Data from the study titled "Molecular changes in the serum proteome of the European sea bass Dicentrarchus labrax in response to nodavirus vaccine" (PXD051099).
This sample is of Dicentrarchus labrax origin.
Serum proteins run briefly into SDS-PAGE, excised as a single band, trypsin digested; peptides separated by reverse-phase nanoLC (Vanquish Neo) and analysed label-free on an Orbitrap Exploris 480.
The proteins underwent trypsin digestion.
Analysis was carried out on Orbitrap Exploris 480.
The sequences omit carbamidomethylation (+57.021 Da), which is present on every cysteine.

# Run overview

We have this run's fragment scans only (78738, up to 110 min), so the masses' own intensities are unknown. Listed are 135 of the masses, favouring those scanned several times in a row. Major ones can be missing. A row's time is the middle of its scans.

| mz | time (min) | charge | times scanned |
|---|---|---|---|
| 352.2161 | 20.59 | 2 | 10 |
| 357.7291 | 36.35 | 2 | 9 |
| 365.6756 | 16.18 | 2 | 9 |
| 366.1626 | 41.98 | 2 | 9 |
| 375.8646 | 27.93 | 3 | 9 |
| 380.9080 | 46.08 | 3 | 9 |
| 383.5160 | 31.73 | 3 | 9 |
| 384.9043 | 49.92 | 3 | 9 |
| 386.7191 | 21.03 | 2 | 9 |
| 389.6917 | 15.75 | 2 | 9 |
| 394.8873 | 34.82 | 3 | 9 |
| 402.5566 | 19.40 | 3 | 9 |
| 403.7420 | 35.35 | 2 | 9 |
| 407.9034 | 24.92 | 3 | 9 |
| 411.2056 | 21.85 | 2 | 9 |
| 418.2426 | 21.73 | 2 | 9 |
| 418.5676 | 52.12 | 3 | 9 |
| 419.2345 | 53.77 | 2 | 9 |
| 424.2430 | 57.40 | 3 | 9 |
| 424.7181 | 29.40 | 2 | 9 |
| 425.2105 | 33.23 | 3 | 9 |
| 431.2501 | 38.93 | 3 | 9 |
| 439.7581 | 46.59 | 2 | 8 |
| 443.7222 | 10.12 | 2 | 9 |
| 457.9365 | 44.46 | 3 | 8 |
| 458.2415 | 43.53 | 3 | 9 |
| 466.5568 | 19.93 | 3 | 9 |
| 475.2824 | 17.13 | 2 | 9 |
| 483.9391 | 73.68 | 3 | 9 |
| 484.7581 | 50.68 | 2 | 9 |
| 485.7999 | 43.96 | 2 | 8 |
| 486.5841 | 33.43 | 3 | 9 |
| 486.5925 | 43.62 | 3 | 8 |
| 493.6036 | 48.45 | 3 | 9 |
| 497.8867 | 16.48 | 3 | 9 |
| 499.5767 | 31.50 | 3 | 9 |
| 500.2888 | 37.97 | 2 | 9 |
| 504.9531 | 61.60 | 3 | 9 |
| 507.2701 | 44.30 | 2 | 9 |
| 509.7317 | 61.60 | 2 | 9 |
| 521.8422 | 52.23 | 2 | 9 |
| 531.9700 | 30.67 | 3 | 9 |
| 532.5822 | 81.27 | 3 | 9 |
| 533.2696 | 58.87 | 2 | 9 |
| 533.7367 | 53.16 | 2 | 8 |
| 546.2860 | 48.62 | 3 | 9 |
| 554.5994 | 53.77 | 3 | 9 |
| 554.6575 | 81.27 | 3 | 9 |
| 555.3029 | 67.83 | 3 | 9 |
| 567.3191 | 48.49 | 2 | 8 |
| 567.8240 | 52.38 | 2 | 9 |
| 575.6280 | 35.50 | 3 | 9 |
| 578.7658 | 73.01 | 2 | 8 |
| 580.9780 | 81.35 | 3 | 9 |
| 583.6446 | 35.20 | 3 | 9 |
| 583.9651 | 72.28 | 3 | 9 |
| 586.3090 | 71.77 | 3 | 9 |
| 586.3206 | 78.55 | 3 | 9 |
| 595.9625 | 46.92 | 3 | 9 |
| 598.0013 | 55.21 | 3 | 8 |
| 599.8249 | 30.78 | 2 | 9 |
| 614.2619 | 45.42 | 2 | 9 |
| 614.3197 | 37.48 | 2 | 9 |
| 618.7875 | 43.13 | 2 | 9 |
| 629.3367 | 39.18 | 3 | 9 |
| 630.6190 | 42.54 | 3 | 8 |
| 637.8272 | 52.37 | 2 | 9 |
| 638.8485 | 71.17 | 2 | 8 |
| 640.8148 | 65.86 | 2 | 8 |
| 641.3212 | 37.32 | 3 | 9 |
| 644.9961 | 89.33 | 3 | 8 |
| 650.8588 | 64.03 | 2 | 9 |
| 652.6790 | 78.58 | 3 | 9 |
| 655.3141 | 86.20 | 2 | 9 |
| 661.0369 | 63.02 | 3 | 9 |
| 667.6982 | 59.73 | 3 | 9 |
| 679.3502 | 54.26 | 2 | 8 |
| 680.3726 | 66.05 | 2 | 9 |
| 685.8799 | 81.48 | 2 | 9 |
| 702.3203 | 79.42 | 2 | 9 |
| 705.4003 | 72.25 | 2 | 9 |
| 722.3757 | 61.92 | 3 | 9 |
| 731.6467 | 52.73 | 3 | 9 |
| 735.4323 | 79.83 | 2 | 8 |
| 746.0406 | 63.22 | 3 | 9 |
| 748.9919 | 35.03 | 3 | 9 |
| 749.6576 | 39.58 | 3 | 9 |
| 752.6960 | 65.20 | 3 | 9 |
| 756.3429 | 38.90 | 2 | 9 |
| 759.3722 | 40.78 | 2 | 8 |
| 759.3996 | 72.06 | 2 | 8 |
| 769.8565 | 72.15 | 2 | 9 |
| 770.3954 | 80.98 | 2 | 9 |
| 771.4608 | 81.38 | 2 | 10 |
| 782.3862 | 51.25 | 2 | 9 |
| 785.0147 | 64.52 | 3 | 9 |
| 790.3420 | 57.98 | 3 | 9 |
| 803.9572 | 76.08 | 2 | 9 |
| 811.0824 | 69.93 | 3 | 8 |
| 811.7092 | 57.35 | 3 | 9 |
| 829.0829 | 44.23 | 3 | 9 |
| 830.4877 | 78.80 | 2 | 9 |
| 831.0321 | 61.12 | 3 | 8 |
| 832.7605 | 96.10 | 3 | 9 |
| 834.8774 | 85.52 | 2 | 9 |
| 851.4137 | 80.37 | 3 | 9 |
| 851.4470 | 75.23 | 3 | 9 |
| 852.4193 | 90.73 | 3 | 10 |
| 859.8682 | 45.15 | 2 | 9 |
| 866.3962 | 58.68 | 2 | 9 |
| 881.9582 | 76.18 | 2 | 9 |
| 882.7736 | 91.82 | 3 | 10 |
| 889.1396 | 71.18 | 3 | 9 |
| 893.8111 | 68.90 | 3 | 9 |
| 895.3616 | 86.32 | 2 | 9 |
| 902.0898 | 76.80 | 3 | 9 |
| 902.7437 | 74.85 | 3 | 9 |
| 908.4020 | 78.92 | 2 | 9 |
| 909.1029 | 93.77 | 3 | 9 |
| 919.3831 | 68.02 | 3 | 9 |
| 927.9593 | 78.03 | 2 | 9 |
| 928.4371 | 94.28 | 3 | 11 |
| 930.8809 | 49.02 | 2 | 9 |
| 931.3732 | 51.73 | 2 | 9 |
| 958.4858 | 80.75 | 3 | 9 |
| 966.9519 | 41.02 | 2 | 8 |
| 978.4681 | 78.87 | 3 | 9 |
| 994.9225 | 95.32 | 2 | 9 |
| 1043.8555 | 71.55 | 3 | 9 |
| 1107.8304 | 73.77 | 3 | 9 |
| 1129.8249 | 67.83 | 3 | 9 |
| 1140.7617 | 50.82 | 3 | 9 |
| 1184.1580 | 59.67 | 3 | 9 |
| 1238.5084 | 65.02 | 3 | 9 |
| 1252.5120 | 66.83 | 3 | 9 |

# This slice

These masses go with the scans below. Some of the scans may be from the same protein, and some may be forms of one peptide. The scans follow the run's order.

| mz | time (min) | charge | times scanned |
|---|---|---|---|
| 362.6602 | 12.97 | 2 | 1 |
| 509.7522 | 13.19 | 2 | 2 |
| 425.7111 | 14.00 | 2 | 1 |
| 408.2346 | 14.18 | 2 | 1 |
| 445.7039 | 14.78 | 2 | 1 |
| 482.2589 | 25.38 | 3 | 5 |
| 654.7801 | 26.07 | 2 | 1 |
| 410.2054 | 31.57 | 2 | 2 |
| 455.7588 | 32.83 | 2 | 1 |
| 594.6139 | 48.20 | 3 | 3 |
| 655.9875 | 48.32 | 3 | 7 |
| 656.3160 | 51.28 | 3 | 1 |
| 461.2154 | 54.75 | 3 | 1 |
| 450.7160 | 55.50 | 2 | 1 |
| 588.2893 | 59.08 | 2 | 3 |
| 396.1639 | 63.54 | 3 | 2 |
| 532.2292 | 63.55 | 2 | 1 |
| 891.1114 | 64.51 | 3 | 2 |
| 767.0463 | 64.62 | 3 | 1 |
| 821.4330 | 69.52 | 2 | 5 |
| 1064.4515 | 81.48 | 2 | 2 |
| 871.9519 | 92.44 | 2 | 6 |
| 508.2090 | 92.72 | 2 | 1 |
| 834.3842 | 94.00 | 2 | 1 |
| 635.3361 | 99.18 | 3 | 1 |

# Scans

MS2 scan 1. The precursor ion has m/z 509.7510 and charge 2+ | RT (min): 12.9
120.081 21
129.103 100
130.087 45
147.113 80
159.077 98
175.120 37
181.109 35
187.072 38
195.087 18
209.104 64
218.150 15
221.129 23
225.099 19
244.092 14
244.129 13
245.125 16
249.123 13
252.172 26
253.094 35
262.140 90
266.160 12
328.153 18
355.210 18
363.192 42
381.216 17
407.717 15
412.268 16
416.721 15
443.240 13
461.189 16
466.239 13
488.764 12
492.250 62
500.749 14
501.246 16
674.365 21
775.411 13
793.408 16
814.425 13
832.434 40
Fragment ions:
y1: 147.113
y3: 412.268
y5: 674.365
y6: 775.411
y7: 832.434
y7^2+: 416.721
b2: 187.072
b3: 244.092
y1-18: 129.103
y1-17: 130.087
y7-18: 814.425
y7-18^2+: 407.717
a2: 159.077
precursor-18^2+: 500.749
imm F: 120.081
precursor-18^2+ M+1: 501.246
Rank 1: DAGTFDHKK - 99%

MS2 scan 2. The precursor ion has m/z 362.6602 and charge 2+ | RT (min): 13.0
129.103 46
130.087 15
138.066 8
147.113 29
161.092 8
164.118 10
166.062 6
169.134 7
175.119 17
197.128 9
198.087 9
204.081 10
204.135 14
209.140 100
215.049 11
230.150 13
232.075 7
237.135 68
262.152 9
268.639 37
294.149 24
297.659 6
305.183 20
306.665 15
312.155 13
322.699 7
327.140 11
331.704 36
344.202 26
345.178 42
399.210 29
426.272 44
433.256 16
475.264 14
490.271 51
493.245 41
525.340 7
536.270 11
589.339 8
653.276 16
Fragment ions:
y1: 147.113
y2: 204.135
y3: 305.183
y5: 493.245
y6: 653.276
y6^2+: 327.140
b2: 232.075
y1-18: 129.103
y1-17: 130.087
a2: 204.081
Rank 1: ACGMTGK - 99%

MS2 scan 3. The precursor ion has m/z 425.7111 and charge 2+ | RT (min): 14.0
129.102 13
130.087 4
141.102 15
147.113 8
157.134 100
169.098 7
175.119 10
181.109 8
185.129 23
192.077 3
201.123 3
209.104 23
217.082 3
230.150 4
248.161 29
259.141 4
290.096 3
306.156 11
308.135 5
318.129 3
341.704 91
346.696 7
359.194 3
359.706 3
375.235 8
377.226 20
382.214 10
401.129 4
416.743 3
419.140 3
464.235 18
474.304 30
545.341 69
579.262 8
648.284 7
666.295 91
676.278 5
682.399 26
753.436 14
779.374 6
Fragment ions:
y1: 147.113
y2: 248.161
y4: 464.235
y5: 579.262
y6: 666.295
y7: 779.374
b2: 185.129
y1-18: 129.102
y1-17: 130.087
y2-18: 230.150
y3-18: 359.194
y6-18: 648.284
a2: 157.134
LS internal: 201.123
SE internal: 217.082
SDS internal: 290.096
SET internal: 318.129
SDSE internal: 419.140
Rank 1: ALSDSETK - 99%

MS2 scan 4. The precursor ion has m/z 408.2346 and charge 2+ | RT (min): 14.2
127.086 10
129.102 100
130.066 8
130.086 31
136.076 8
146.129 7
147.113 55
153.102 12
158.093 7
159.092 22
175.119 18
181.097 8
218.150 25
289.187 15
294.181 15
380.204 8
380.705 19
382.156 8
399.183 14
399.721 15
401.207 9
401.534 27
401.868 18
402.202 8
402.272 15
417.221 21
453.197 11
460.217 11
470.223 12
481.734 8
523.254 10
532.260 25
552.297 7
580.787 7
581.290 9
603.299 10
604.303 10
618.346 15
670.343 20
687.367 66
Fragment ions:
y1: 147.113
y2: 218.150
y3: 289.187
y7: 687.367
y1-18: 129.102
y1-17: 130.086
y7-17: 670.343
b6-17: 581.290
precursor-17^2+: 399.721
Rank 1: KTAEPAAK - 70%; or other - 30%

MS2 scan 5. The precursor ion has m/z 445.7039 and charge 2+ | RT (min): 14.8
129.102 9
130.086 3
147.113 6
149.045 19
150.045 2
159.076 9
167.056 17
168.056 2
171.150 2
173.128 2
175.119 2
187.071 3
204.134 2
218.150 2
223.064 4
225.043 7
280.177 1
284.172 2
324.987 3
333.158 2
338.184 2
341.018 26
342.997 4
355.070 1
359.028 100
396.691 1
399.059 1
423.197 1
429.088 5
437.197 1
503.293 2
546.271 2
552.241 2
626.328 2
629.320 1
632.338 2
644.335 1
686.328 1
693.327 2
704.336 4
Relative to scan 1, the neutral mass is about 128.09 Da lighter. The peaks in common include that scan's b2 and y1. Shifted by that mass: scan 1's y3 to 284.172 (y2 here), y5 to 546.271 (y4 here), y7 to 704.336 (y6 here).
Fragment ions:
y1: 147.113
y2: 284.172
y4: 546.271
y6: 704.336
b2: 187.071
y1-18: 129.102
y1-17: 130.086
y6-18: 686.328
a2: 159.076
Rank 1: DAGTFDHK - 90%

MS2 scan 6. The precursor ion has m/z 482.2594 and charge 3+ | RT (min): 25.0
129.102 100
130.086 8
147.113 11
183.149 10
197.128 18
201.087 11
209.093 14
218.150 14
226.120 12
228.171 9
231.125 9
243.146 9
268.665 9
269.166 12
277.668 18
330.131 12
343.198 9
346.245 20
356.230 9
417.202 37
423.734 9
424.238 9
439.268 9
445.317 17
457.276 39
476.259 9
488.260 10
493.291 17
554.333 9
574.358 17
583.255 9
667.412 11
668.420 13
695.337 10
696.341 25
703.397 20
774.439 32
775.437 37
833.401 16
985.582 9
Fragment ions: nothing assigned
Rank 1: no confident match
Part of the spectrum fits: NKITPLAEEVKAK, 3+, precursor 480.95. Ions: y1 147.113, y2 218.150, b2 243.146, y3 346.245, b3 356.230, y4 445.317, b4 457.276, b5 554.333, y5 574.358, b6 667.412, y6 703.397, y7 774.439

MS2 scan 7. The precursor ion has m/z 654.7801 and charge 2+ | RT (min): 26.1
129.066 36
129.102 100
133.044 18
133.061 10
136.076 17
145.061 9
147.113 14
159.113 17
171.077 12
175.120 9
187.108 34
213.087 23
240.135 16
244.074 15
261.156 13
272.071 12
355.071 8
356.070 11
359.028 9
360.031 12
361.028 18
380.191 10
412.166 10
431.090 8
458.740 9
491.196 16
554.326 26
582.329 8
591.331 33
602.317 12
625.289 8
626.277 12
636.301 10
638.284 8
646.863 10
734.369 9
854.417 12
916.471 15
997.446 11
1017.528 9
Fragment ions: nothing assigned
Rank 1: no confident match

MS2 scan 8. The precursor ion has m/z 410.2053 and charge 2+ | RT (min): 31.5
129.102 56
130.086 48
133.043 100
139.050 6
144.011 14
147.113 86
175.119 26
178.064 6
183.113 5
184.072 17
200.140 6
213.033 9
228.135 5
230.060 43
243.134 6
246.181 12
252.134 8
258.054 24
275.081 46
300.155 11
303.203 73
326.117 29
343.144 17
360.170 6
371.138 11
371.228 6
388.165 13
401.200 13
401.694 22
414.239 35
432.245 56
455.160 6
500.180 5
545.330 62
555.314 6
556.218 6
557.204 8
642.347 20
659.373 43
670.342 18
Fragment ions:
y1: 147.113
y2: 246.181
y3: 303.203
y4: 432.245
y5: 545.330
y6: 659.373
b2: 275.081
b3: 388.165
y1-18: 129.102
y1-17: 130.086
y4-18: 414.239
y6-17: 642.347
b2-17: 258.054
b3-17: 371.138
b4-17: 500.180
b5-18: 556.218
b5-17: 557.204
a1: 133.043
a3: 360.170
precursor-18^2+: 401.200
precursor-17^2+: 401.694
NI-28 internal: 200.140
NI internal: 228.135
IE internal: 243.134
IEG internal: 300.155
Rank 1: CNIEGVK - 99%

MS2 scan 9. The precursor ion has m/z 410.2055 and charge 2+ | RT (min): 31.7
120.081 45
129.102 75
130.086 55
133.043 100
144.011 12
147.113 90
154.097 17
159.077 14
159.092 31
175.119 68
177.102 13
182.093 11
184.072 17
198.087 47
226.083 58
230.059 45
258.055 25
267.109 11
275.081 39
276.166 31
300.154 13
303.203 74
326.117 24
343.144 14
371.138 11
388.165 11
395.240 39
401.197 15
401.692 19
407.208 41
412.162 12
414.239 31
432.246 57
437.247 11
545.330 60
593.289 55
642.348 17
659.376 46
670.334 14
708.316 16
The same precursor as scan 8 and at about the same time. Shared peaks include scan 8's b2, b3, y1, y3, y4, y5 and y6.
Fragment ions:
y1: 147.113
y3: 303.203
y4: 432.246
y5: 545.330
y6: 659.376
b2: 275.081
b3: 388.165
y1-18: 129.102
y1-17: 130.086
y4-18: 414.239
y6-17: 642.348
b2-17: 258.055
b3-17: 371.138
a1: 133.043
precursor-18^2+: 401.197
precursor-17^2+: 401.692
IEG internal: 300.154
Rank 1: CNIEGVK - 99%

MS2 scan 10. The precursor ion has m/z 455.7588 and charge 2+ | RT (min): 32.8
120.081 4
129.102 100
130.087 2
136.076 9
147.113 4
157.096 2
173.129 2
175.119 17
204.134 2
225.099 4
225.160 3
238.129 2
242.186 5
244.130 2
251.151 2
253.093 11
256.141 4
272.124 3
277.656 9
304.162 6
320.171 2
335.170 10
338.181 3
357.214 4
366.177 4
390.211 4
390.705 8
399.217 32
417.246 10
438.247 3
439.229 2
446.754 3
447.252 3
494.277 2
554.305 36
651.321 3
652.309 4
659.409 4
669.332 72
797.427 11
Fragment ions:
y1: 175.119
y2: 304.162
y4: 554.305
y4^2+: 277.656
y5: 669.332
y5^2+: 335.170
y6: 797.427
y6^2+: 399.217
b2: 242.186
b3: 357.214
y5-18: 651.321
y5-17: 652.309
y6-18^2+: 390.211
y6-17^2+: 390.705
b2-17: 225.160
precursor-18^2+: 446.754
KD internal: 244.130
IH internal: 251.151
DIH internal: 366.177
precursor-18^2+ M+1: 447.252
Rank 1: LKDIHER - 60%; or other - 40%

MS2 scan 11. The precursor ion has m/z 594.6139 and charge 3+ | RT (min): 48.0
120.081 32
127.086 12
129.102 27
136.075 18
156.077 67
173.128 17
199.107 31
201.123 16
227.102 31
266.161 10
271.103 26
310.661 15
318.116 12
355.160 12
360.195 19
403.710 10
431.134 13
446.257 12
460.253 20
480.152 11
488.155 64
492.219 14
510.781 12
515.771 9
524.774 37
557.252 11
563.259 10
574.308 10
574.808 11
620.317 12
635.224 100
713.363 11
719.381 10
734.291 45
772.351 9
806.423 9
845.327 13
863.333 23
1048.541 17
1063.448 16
Fragment ions:
y1: 156.077
y2: 271.103
y3: 431.134
y4: 488.155
y5: 635.224
y5^2+: 318.116
y6: 734.291
y7: 863.333
y9: 1063.448
b2: 227.102
b3: 355.160
b4: 492.219
b5: 620.317
b5^2+: 310.661
b6: 719.381
b6^2+: 360.195
b7^2+: 403.710
b8^2+: 460.253
b9: 1048.541
b9^2+: 524.774
b10^2+: 574.308
y7-18: 845.327
b9-18^2+: 515.771
a2: 199.107
SL-28 internal: 173.128
SL internal: 201.123
HK internal: 266.161
FGCD internal: 480.152
imm F: 120.081
b10^2+ M+1: 574.808
Rank 1: PEQHKVSLEVFGCDH - 99%

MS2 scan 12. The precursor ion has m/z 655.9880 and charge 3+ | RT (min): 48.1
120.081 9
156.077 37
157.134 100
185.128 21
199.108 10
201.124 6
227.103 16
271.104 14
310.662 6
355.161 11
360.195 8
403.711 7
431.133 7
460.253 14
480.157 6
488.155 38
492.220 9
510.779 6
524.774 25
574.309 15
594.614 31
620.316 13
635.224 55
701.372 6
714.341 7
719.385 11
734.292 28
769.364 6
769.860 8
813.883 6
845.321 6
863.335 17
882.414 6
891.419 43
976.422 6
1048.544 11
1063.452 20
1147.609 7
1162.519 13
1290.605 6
Against scan 11, this peptide measures about 184.12 Da heavier. The peaks in common include that scan's y1, y2, y3, y4, y5, y6, y7 and y9.
Fragment ions:
y1: 156.077
y2: 271.104
y3: 431.133
y4: 488.155
y5: 635.224
y6: 734.292
y7: 863.335
y8: 976.422
y9: 1063.452
y10: 1162.519
y11: 1290.605
y12^2+: 714.341
y15^2+: 891.419
y15^3+: 594.614
b2: 185.128
y7-18: 845.321
y13-18^2+: 769.364
y13-17^2+: 769.860
y15-18^2+: 882.414
a2: 157.134
PE-28 internal: 199.108
SL internal: 201.124
PE internal: 227.103
PEQ internal: 355.161
FGCD internal: 480.157
PEQH internal: 492.220
PEQHK internal: 620.316
PEQHKV internal: 719.385
imm F: 120.081
Rank 1: ALPEQHKVSLEVFGCDH - 99%

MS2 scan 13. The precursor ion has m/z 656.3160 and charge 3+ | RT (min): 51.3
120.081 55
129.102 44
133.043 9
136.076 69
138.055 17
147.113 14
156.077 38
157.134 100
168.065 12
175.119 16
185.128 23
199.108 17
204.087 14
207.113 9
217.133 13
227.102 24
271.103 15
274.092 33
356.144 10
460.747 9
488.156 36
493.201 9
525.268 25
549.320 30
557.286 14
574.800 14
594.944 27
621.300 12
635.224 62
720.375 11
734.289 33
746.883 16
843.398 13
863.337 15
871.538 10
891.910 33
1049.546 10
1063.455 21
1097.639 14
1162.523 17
Relative to scan 12, this peptide measures about 0.98 Da heavier. Recurring here: scan 12's y1, y2, y4, y5, y6, y7, y9 and y10. Moved by the same mass, divided by the ion's charge: scan 12's y15^2+ to 891.910, y15^3+ to 594.944.
Fragment ions:
y1: 156.077
y2: 271.103
y4: 488.156
y5: 635.224
y6: 734.289
y7: 863.337
y9: 1063.455
y10: 1162.523
y15^2+: 891.910
y15^3+: 594.944
b2: 185.128
a2: 157.134
PE-28 internal: 199.108
PE internal: 227.102
PEQ(+0.98) internal: 356.144
PEQ(+0.98)H internal: 493.201
PEQ(+0.98)HK internal: 621.300
imm F: 120.081
imm C(cam): 133.043
Rank 1: ALPEQ(+0.98)HKVSLEVFGCDH - 90%

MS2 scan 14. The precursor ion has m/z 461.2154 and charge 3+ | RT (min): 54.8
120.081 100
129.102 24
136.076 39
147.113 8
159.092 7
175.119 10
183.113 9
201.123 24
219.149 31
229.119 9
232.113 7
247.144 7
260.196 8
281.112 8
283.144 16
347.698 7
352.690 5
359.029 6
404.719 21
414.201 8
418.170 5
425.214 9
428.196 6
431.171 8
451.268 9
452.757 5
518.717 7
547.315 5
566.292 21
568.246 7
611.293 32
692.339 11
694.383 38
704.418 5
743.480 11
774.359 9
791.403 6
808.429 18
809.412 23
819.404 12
Fragment ions:
y2: 281.112
y3: 418.170
y8^2+: 518.717
y9^2+: 568.246
b2: 247.144
a2: 219.149
imm F: 120.081
imm Y: 136.076
Rank 1: VFVGNHFYHFD - 55%; or other - 45%

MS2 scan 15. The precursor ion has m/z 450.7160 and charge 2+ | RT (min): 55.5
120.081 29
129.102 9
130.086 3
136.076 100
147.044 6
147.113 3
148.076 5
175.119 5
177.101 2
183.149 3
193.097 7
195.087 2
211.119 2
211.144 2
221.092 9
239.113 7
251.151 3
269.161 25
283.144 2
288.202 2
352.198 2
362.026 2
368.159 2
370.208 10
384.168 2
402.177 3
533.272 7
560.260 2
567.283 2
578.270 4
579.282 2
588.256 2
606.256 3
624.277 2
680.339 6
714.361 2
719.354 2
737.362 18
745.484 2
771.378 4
Fragment ions: nothing assigned
Rank 1: no reliable match

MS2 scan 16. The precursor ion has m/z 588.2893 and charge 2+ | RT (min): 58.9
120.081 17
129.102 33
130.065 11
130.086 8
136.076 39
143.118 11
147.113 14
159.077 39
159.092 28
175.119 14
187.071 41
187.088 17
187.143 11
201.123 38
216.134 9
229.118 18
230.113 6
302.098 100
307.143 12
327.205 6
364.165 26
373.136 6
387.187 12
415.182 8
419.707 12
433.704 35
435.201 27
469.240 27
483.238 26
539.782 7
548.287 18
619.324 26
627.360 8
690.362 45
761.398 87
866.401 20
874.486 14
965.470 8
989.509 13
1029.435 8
Fragment ions:
y1: 147.113
y2: 307.143
y3: 364.165
y4: 435.201
y5: 548.287
y6: 619.324
y7: 690.362
y8: 761.398
y9: 874.486
y10: 989.509
b2: 187.071
b3: 302.098
b4: 415.182
y1-18: 129.102
y1-17: 130.086
a2: 159.077
a4: 387.187
DI-28 internal: 201.123
DI internal: 229.118
IAAA internal: 327.205
Rank 1: DADIAAALAGCK - 99%

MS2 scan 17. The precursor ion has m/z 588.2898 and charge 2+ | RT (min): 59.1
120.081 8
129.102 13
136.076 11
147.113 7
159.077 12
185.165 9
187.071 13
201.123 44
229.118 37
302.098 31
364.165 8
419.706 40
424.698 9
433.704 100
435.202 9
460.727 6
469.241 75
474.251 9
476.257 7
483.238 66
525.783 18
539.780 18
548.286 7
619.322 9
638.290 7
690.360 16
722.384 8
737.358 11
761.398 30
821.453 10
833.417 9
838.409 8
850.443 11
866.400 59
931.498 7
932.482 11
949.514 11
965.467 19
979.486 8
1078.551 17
The same precursor as scan 16 and at about the same time. Recurring here: scan 16's b3, y1, y3, y4, y5, y6, y7 and y8.
Fragment ions:
y1: 147.113
y3: 364.165
y4: 435.202
y5: 548.286
y6: 619.322
y7: 690.360
y8: 761.398
b2: 187.071
b3: 302.098
y1-18: 129.102
a2: 159.077
Rank 1: DADIAAALAGCK - 99%

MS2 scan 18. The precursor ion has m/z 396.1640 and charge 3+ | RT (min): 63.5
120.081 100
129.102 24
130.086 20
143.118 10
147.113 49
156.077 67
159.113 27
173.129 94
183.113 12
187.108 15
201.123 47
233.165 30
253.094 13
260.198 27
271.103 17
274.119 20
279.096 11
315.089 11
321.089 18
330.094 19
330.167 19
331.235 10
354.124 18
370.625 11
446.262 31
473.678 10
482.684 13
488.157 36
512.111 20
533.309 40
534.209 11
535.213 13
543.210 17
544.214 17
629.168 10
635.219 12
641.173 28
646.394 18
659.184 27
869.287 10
Fragment ions:
y1: 156.077
y4: 512.111
y5: 659.184
y5^2+: 330.094
y9^2+: 544.214
b2: 187.108
y5-18: 641.173
y5-18^2+: 321.089
y6-18^2+: 370.625
y7-18: 869.287
a2: 159.113
SLE internal: 330.167
imm F: 120.081
Rank 1: VSLEVFGCDH with an aluminium ion in place of three protons (+23.958 Da) (unlocalised) - 90%

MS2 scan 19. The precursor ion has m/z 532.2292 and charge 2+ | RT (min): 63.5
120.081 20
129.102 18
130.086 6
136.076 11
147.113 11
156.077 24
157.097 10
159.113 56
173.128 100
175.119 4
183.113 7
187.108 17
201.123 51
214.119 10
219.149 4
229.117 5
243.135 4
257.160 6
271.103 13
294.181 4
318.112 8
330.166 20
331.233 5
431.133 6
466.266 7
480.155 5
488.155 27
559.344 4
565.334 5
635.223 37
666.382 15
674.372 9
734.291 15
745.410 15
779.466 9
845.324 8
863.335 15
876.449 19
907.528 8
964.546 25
Against scan 11, this peptide measures about 718.38 Da lighter. Recurring here: scan 11's y1, y2, y3, y4, y5, y5^2+, y6 and y7. Moved by the same mass: scan 11's b9 to 330.166 (b3 here).
Fragment ions:
y1: 156.077
y2: 271.103
y3: 431.133
y4: 488.155
y5: 635.223
y5^2+: 318.112
y6: 734.291
y7: 863.335
b2: 201.123
b3: 330.166
y7-18: 845.324
b2-18: 183.113
a2: 173.128
EV internal: 229.117
LE internal: 243.135
FGCD internal: 480.155
imm F: 120.081
Rank 1: SLEVFGCDH - 99%

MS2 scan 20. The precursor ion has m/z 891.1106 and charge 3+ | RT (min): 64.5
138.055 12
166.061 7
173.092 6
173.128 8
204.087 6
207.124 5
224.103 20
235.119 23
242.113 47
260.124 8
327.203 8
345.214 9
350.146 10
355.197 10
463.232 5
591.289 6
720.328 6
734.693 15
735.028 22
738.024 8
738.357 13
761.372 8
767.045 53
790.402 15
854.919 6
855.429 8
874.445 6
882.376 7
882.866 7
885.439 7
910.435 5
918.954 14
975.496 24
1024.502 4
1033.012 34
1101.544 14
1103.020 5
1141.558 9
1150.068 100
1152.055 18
Fragment ions:
y12^2+: 790.402
y13^2+: 854.919
y14^2+: 918.954
y15^2+: 975.496
y16^2+: 1033.012
y17^2+: 1101.544
y18^2+: 1150.068
b2: 173.092
b3: 260.124
y14-17^2+: 910.435
y16-17^2+: 1024.502
y18-17^2+: 1141.558
b3-18: 242.113
b4-18: 355.197
precursor-17^3+: 885.439
PH-28 internal: 207.124
PH internal: 235.119
PHD internal: 350.146
IPHD internal: 463.232
PHDIQ internal: 591.289
PHDIQE internal: 720.328
Rank 1: ATSIPHDIQEPVECLHVWMRPR - 90%

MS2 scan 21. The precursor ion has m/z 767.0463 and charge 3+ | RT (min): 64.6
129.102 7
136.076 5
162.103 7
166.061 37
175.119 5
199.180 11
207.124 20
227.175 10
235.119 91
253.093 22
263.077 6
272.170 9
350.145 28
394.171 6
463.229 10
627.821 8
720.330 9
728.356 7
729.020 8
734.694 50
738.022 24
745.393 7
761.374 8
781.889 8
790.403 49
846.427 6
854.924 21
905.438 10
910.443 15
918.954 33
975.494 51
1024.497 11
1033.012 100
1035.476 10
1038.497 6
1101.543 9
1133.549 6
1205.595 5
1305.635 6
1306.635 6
Compared with scan 20, the neutral mass is about 372.19 Da lighter. Recurring here: scan 20's y12^2+, y13^2+, y14^2+, y15^2+, y16^2+ and y17^2+.
Fragment ions:
y1: 175.119
y2: 272.170
y5: 745.393
y9^2+: 627.821
y12^2+: 790.403
y13^2+: 854.924
y14^2+: 918.954
y15^2+: 975.494
y16^2+: 1033.012
y17^2+: 1101.543
y17^3+: 734.694
b2: 235.119
b3: 350.145
b4: 463.229
b6: 720.330
y12-17^2+: 781.889
y14-17^2+: 910.443
y16-17^2+: 1024.497
a2: 207.124
precursor-17^3+: 761.374
HD internal: 253.093
Rank 1: PHDIQEPVECLHVWMRPR - 99%

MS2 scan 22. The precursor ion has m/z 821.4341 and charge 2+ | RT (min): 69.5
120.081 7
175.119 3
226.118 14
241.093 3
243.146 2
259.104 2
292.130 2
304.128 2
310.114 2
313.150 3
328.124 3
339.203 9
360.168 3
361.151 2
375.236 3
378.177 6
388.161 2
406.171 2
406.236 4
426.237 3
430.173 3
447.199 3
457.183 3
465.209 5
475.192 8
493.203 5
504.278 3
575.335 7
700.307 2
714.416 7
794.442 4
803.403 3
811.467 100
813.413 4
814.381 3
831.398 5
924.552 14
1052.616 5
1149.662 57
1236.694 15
Fragment ions:
y1: 175.119
y3: 375.236
y4: 504.278
y6: 714.416
y7: 811.467
y8: 924.552
y9: 1052.616
y10: 1149.662
y10^2+: 575.335
y11: 1236.694
b4: 259.104
b5: 406.171
b6: 493.203
b9: 831.398
y7-17: 794.442
b4-18: 241.093
b5-18: 388.161
b6-18: 475.192
b8-18: 700.307
a5: 378.177
a6: 465.209
a9: 803.403
PQ internal: 226.118
SGF internal: 292.130
SPQ internal: 313.150
PQL internal: 339.203
SPQL internal: 426.237
imm F: 120.081
Rank 1: GGSGFSPQLPPIETVR - 99%

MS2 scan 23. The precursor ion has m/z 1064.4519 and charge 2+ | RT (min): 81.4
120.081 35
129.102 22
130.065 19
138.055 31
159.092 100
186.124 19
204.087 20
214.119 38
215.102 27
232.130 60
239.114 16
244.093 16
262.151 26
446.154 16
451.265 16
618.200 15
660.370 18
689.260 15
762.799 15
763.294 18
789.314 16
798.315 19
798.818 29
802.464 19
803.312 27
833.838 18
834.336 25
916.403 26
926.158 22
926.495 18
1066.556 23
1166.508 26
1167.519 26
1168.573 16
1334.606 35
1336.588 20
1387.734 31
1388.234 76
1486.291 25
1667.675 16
Fragment ions:
y2: 232.130
b3: 244.093
b5: 446.154
b7: 618.200
b9: 803.312
b10: 916.403
b14^2+: 689.260
b15^2+: 762.799
b16^2+: 798.315
b17^2+: 833.838
y2-18: 214.119
y2-17: 215.102
b16-18^2+: 789.314
imm F: 120.081
b15^2+ M+1: 763.294
b16^2+ M+1: 798.818
b17^2+ M+1: 834.336
Rank 1: AGDSDGDGKIGCDEFAAMVNV - 99%

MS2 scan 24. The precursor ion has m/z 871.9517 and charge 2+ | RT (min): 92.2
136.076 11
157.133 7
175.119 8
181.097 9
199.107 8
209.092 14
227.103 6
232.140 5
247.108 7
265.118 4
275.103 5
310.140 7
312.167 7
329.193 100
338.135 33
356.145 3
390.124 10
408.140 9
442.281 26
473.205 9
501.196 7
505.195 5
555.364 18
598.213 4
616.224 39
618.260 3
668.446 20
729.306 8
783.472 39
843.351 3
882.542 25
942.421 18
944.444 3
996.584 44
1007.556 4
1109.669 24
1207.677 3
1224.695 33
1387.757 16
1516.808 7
Fragment ions: nothing assigned
Rank 1: no reliable match

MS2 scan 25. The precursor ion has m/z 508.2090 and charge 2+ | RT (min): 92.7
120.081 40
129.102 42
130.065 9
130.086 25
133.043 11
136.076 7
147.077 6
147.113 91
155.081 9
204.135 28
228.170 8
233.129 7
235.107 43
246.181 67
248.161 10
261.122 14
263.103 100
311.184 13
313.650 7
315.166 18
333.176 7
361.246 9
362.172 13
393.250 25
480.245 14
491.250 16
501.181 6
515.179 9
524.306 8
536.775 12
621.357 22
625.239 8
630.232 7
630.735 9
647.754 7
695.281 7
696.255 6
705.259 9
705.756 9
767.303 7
Fragment ions: nothing assigned
Rank 1: no peptide assigned

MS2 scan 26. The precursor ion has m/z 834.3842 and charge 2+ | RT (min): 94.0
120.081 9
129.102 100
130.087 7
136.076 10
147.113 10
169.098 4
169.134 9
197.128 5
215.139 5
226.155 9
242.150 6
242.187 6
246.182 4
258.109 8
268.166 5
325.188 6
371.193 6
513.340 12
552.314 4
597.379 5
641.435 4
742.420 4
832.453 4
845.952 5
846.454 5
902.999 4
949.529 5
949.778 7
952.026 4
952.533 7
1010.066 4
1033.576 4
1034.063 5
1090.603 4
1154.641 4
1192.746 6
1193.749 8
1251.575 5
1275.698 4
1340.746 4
Fragment ions: nothing assigned
Rank 1: not identified

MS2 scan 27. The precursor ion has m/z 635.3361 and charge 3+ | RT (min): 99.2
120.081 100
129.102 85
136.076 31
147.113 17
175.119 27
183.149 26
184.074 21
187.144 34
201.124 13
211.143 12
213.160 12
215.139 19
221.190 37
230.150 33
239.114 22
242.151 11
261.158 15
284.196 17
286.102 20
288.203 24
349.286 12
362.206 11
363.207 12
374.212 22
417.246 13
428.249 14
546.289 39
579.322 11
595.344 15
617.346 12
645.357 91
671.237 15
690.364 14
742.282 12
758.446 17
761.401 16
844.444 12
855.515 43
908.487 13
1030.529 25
Relative to scan 17, the neutral mass is about 728.42 Da heavier. Shared peaks include scan 17's y1, y7 and y8. Moved by the same mass: scan 17's b3 to 1030.529 (b10 here).
Fragment ions:
y1: 147.113
y7: 690.364
y8: 761.401
b8: 844.444
b10: 1030.529
y1-18: 129.102
imm F: 120.081
Rank 1: (+42.01)-AFAGVLKDADIAAALAGCK - 90%

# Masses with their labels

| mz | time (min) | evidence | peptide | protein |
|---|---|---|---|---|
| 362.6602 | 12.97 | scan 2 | ACGMTGK | Parvalbumin (A0A8P4KIK7) |
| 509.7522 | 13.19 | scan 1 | DAGTFDHKK | Parvalbumin (A0A8P4KIK7) |
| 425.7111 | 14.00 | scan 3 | ALSDSETK | Parvalbumin (A0A8P4KIK7) |
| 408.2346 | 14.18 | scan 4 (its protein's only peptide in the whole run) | KTAEPAAK (uncertain) | Histone H1 (A0A8P4GA94), if the peptide is right (rests on one peptide) |
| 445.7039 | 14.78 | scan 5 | DAGTFDHK | Parvalbumin (A0A8P4KIK7) |
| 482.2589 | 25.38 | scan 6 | unassigned | - |
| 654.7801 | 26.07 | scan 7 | unassigned | - |
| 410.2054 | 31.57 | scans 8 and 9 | CNIEGVK | Hemopexin (D5A7I0) |
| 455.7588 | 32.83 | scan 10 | LKDIHER (uncertain) | - |
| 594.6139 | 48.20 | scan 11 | PEQHKVSLEVFGCDH | Hemopexin (D5A7I0) |
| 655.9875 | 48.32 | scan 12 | ALPEQHKVSLEVFGCDH | Hemopexin (D5A7I0) |
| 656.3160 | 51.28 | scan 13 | ALPEQ(+0.98)HKVSLEVFGCDH | Hemopexin (D5A7I0) |
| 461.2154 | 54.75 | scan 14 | VFVGNHFYHFD (uncertain) | Hemopexin (D5A7I0), if the peptide is right |
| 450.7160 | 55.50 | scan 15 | unassigned | - |
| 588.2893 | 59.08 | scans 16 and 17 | DADIAAALAGCK | Parvalbumin (A0A8P4KIK7) |
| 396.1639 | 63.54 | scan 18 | VSLEVFGCDH with an aluminium ion in place of three protons (+23.958 Da) (unlocalised) | Hemopexin (D5A7I0) |
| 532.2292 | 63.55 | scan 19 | SLEVFGCDH | Hemopexin (D5A7I0) |
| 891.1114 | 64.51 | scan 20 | ATSIPHDIQEPVECLHVWMRPR | Alpha-2-macroglobulin (A0A8P4K7D0) |
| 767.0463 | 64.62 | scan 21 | PHDIQEPVECLHVWMRPR | Alpha-2-macroglobulin (A0A8P4K7D0) |
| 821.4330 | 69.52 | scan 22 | GGSGFSPQLPPIETVR | Alpha-2-macroglobulin (A0A8P4K7D0) |
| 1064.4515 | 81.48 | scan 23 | AGDSDGDGKIGCDEFAAMVNV | Parvalbumin (A0A8P4KIK7) |
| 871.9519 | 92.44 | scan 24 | unassigned | - |
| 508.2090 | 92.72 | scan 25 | unassigned | - |
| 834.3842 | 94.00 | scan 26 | unassigned | - |
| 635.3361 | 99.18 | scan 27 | (+42.01)-AFAGVLKDADIAAALAGCK | Parvalbumin (A0A8P4KIK7) |

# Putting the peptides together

- Scans 1, 2, 3, 5, 16, 17, 23 and 27: 7 peptides of Parvalbumin (LOC127356073, A0A8P4KIK7). These scans cover residues 2-29, 33-39, 77-84 and 89-109 of its 109 residues.
- Scans 8, 9, 11, 12, 13, 18 and 19: 5 peptides of Hemopexin (D5A7I0). These scans cover residues 384-390 and 411-427 of its 427 residues. Scan 14 may belong here too.
- Scans 20, 21 and 22: 3 peptides of Alpha-2-macroglobulin (A0A8P4K7D0). These scans cover residues 631-652 and 717-732 of its 1448 residues.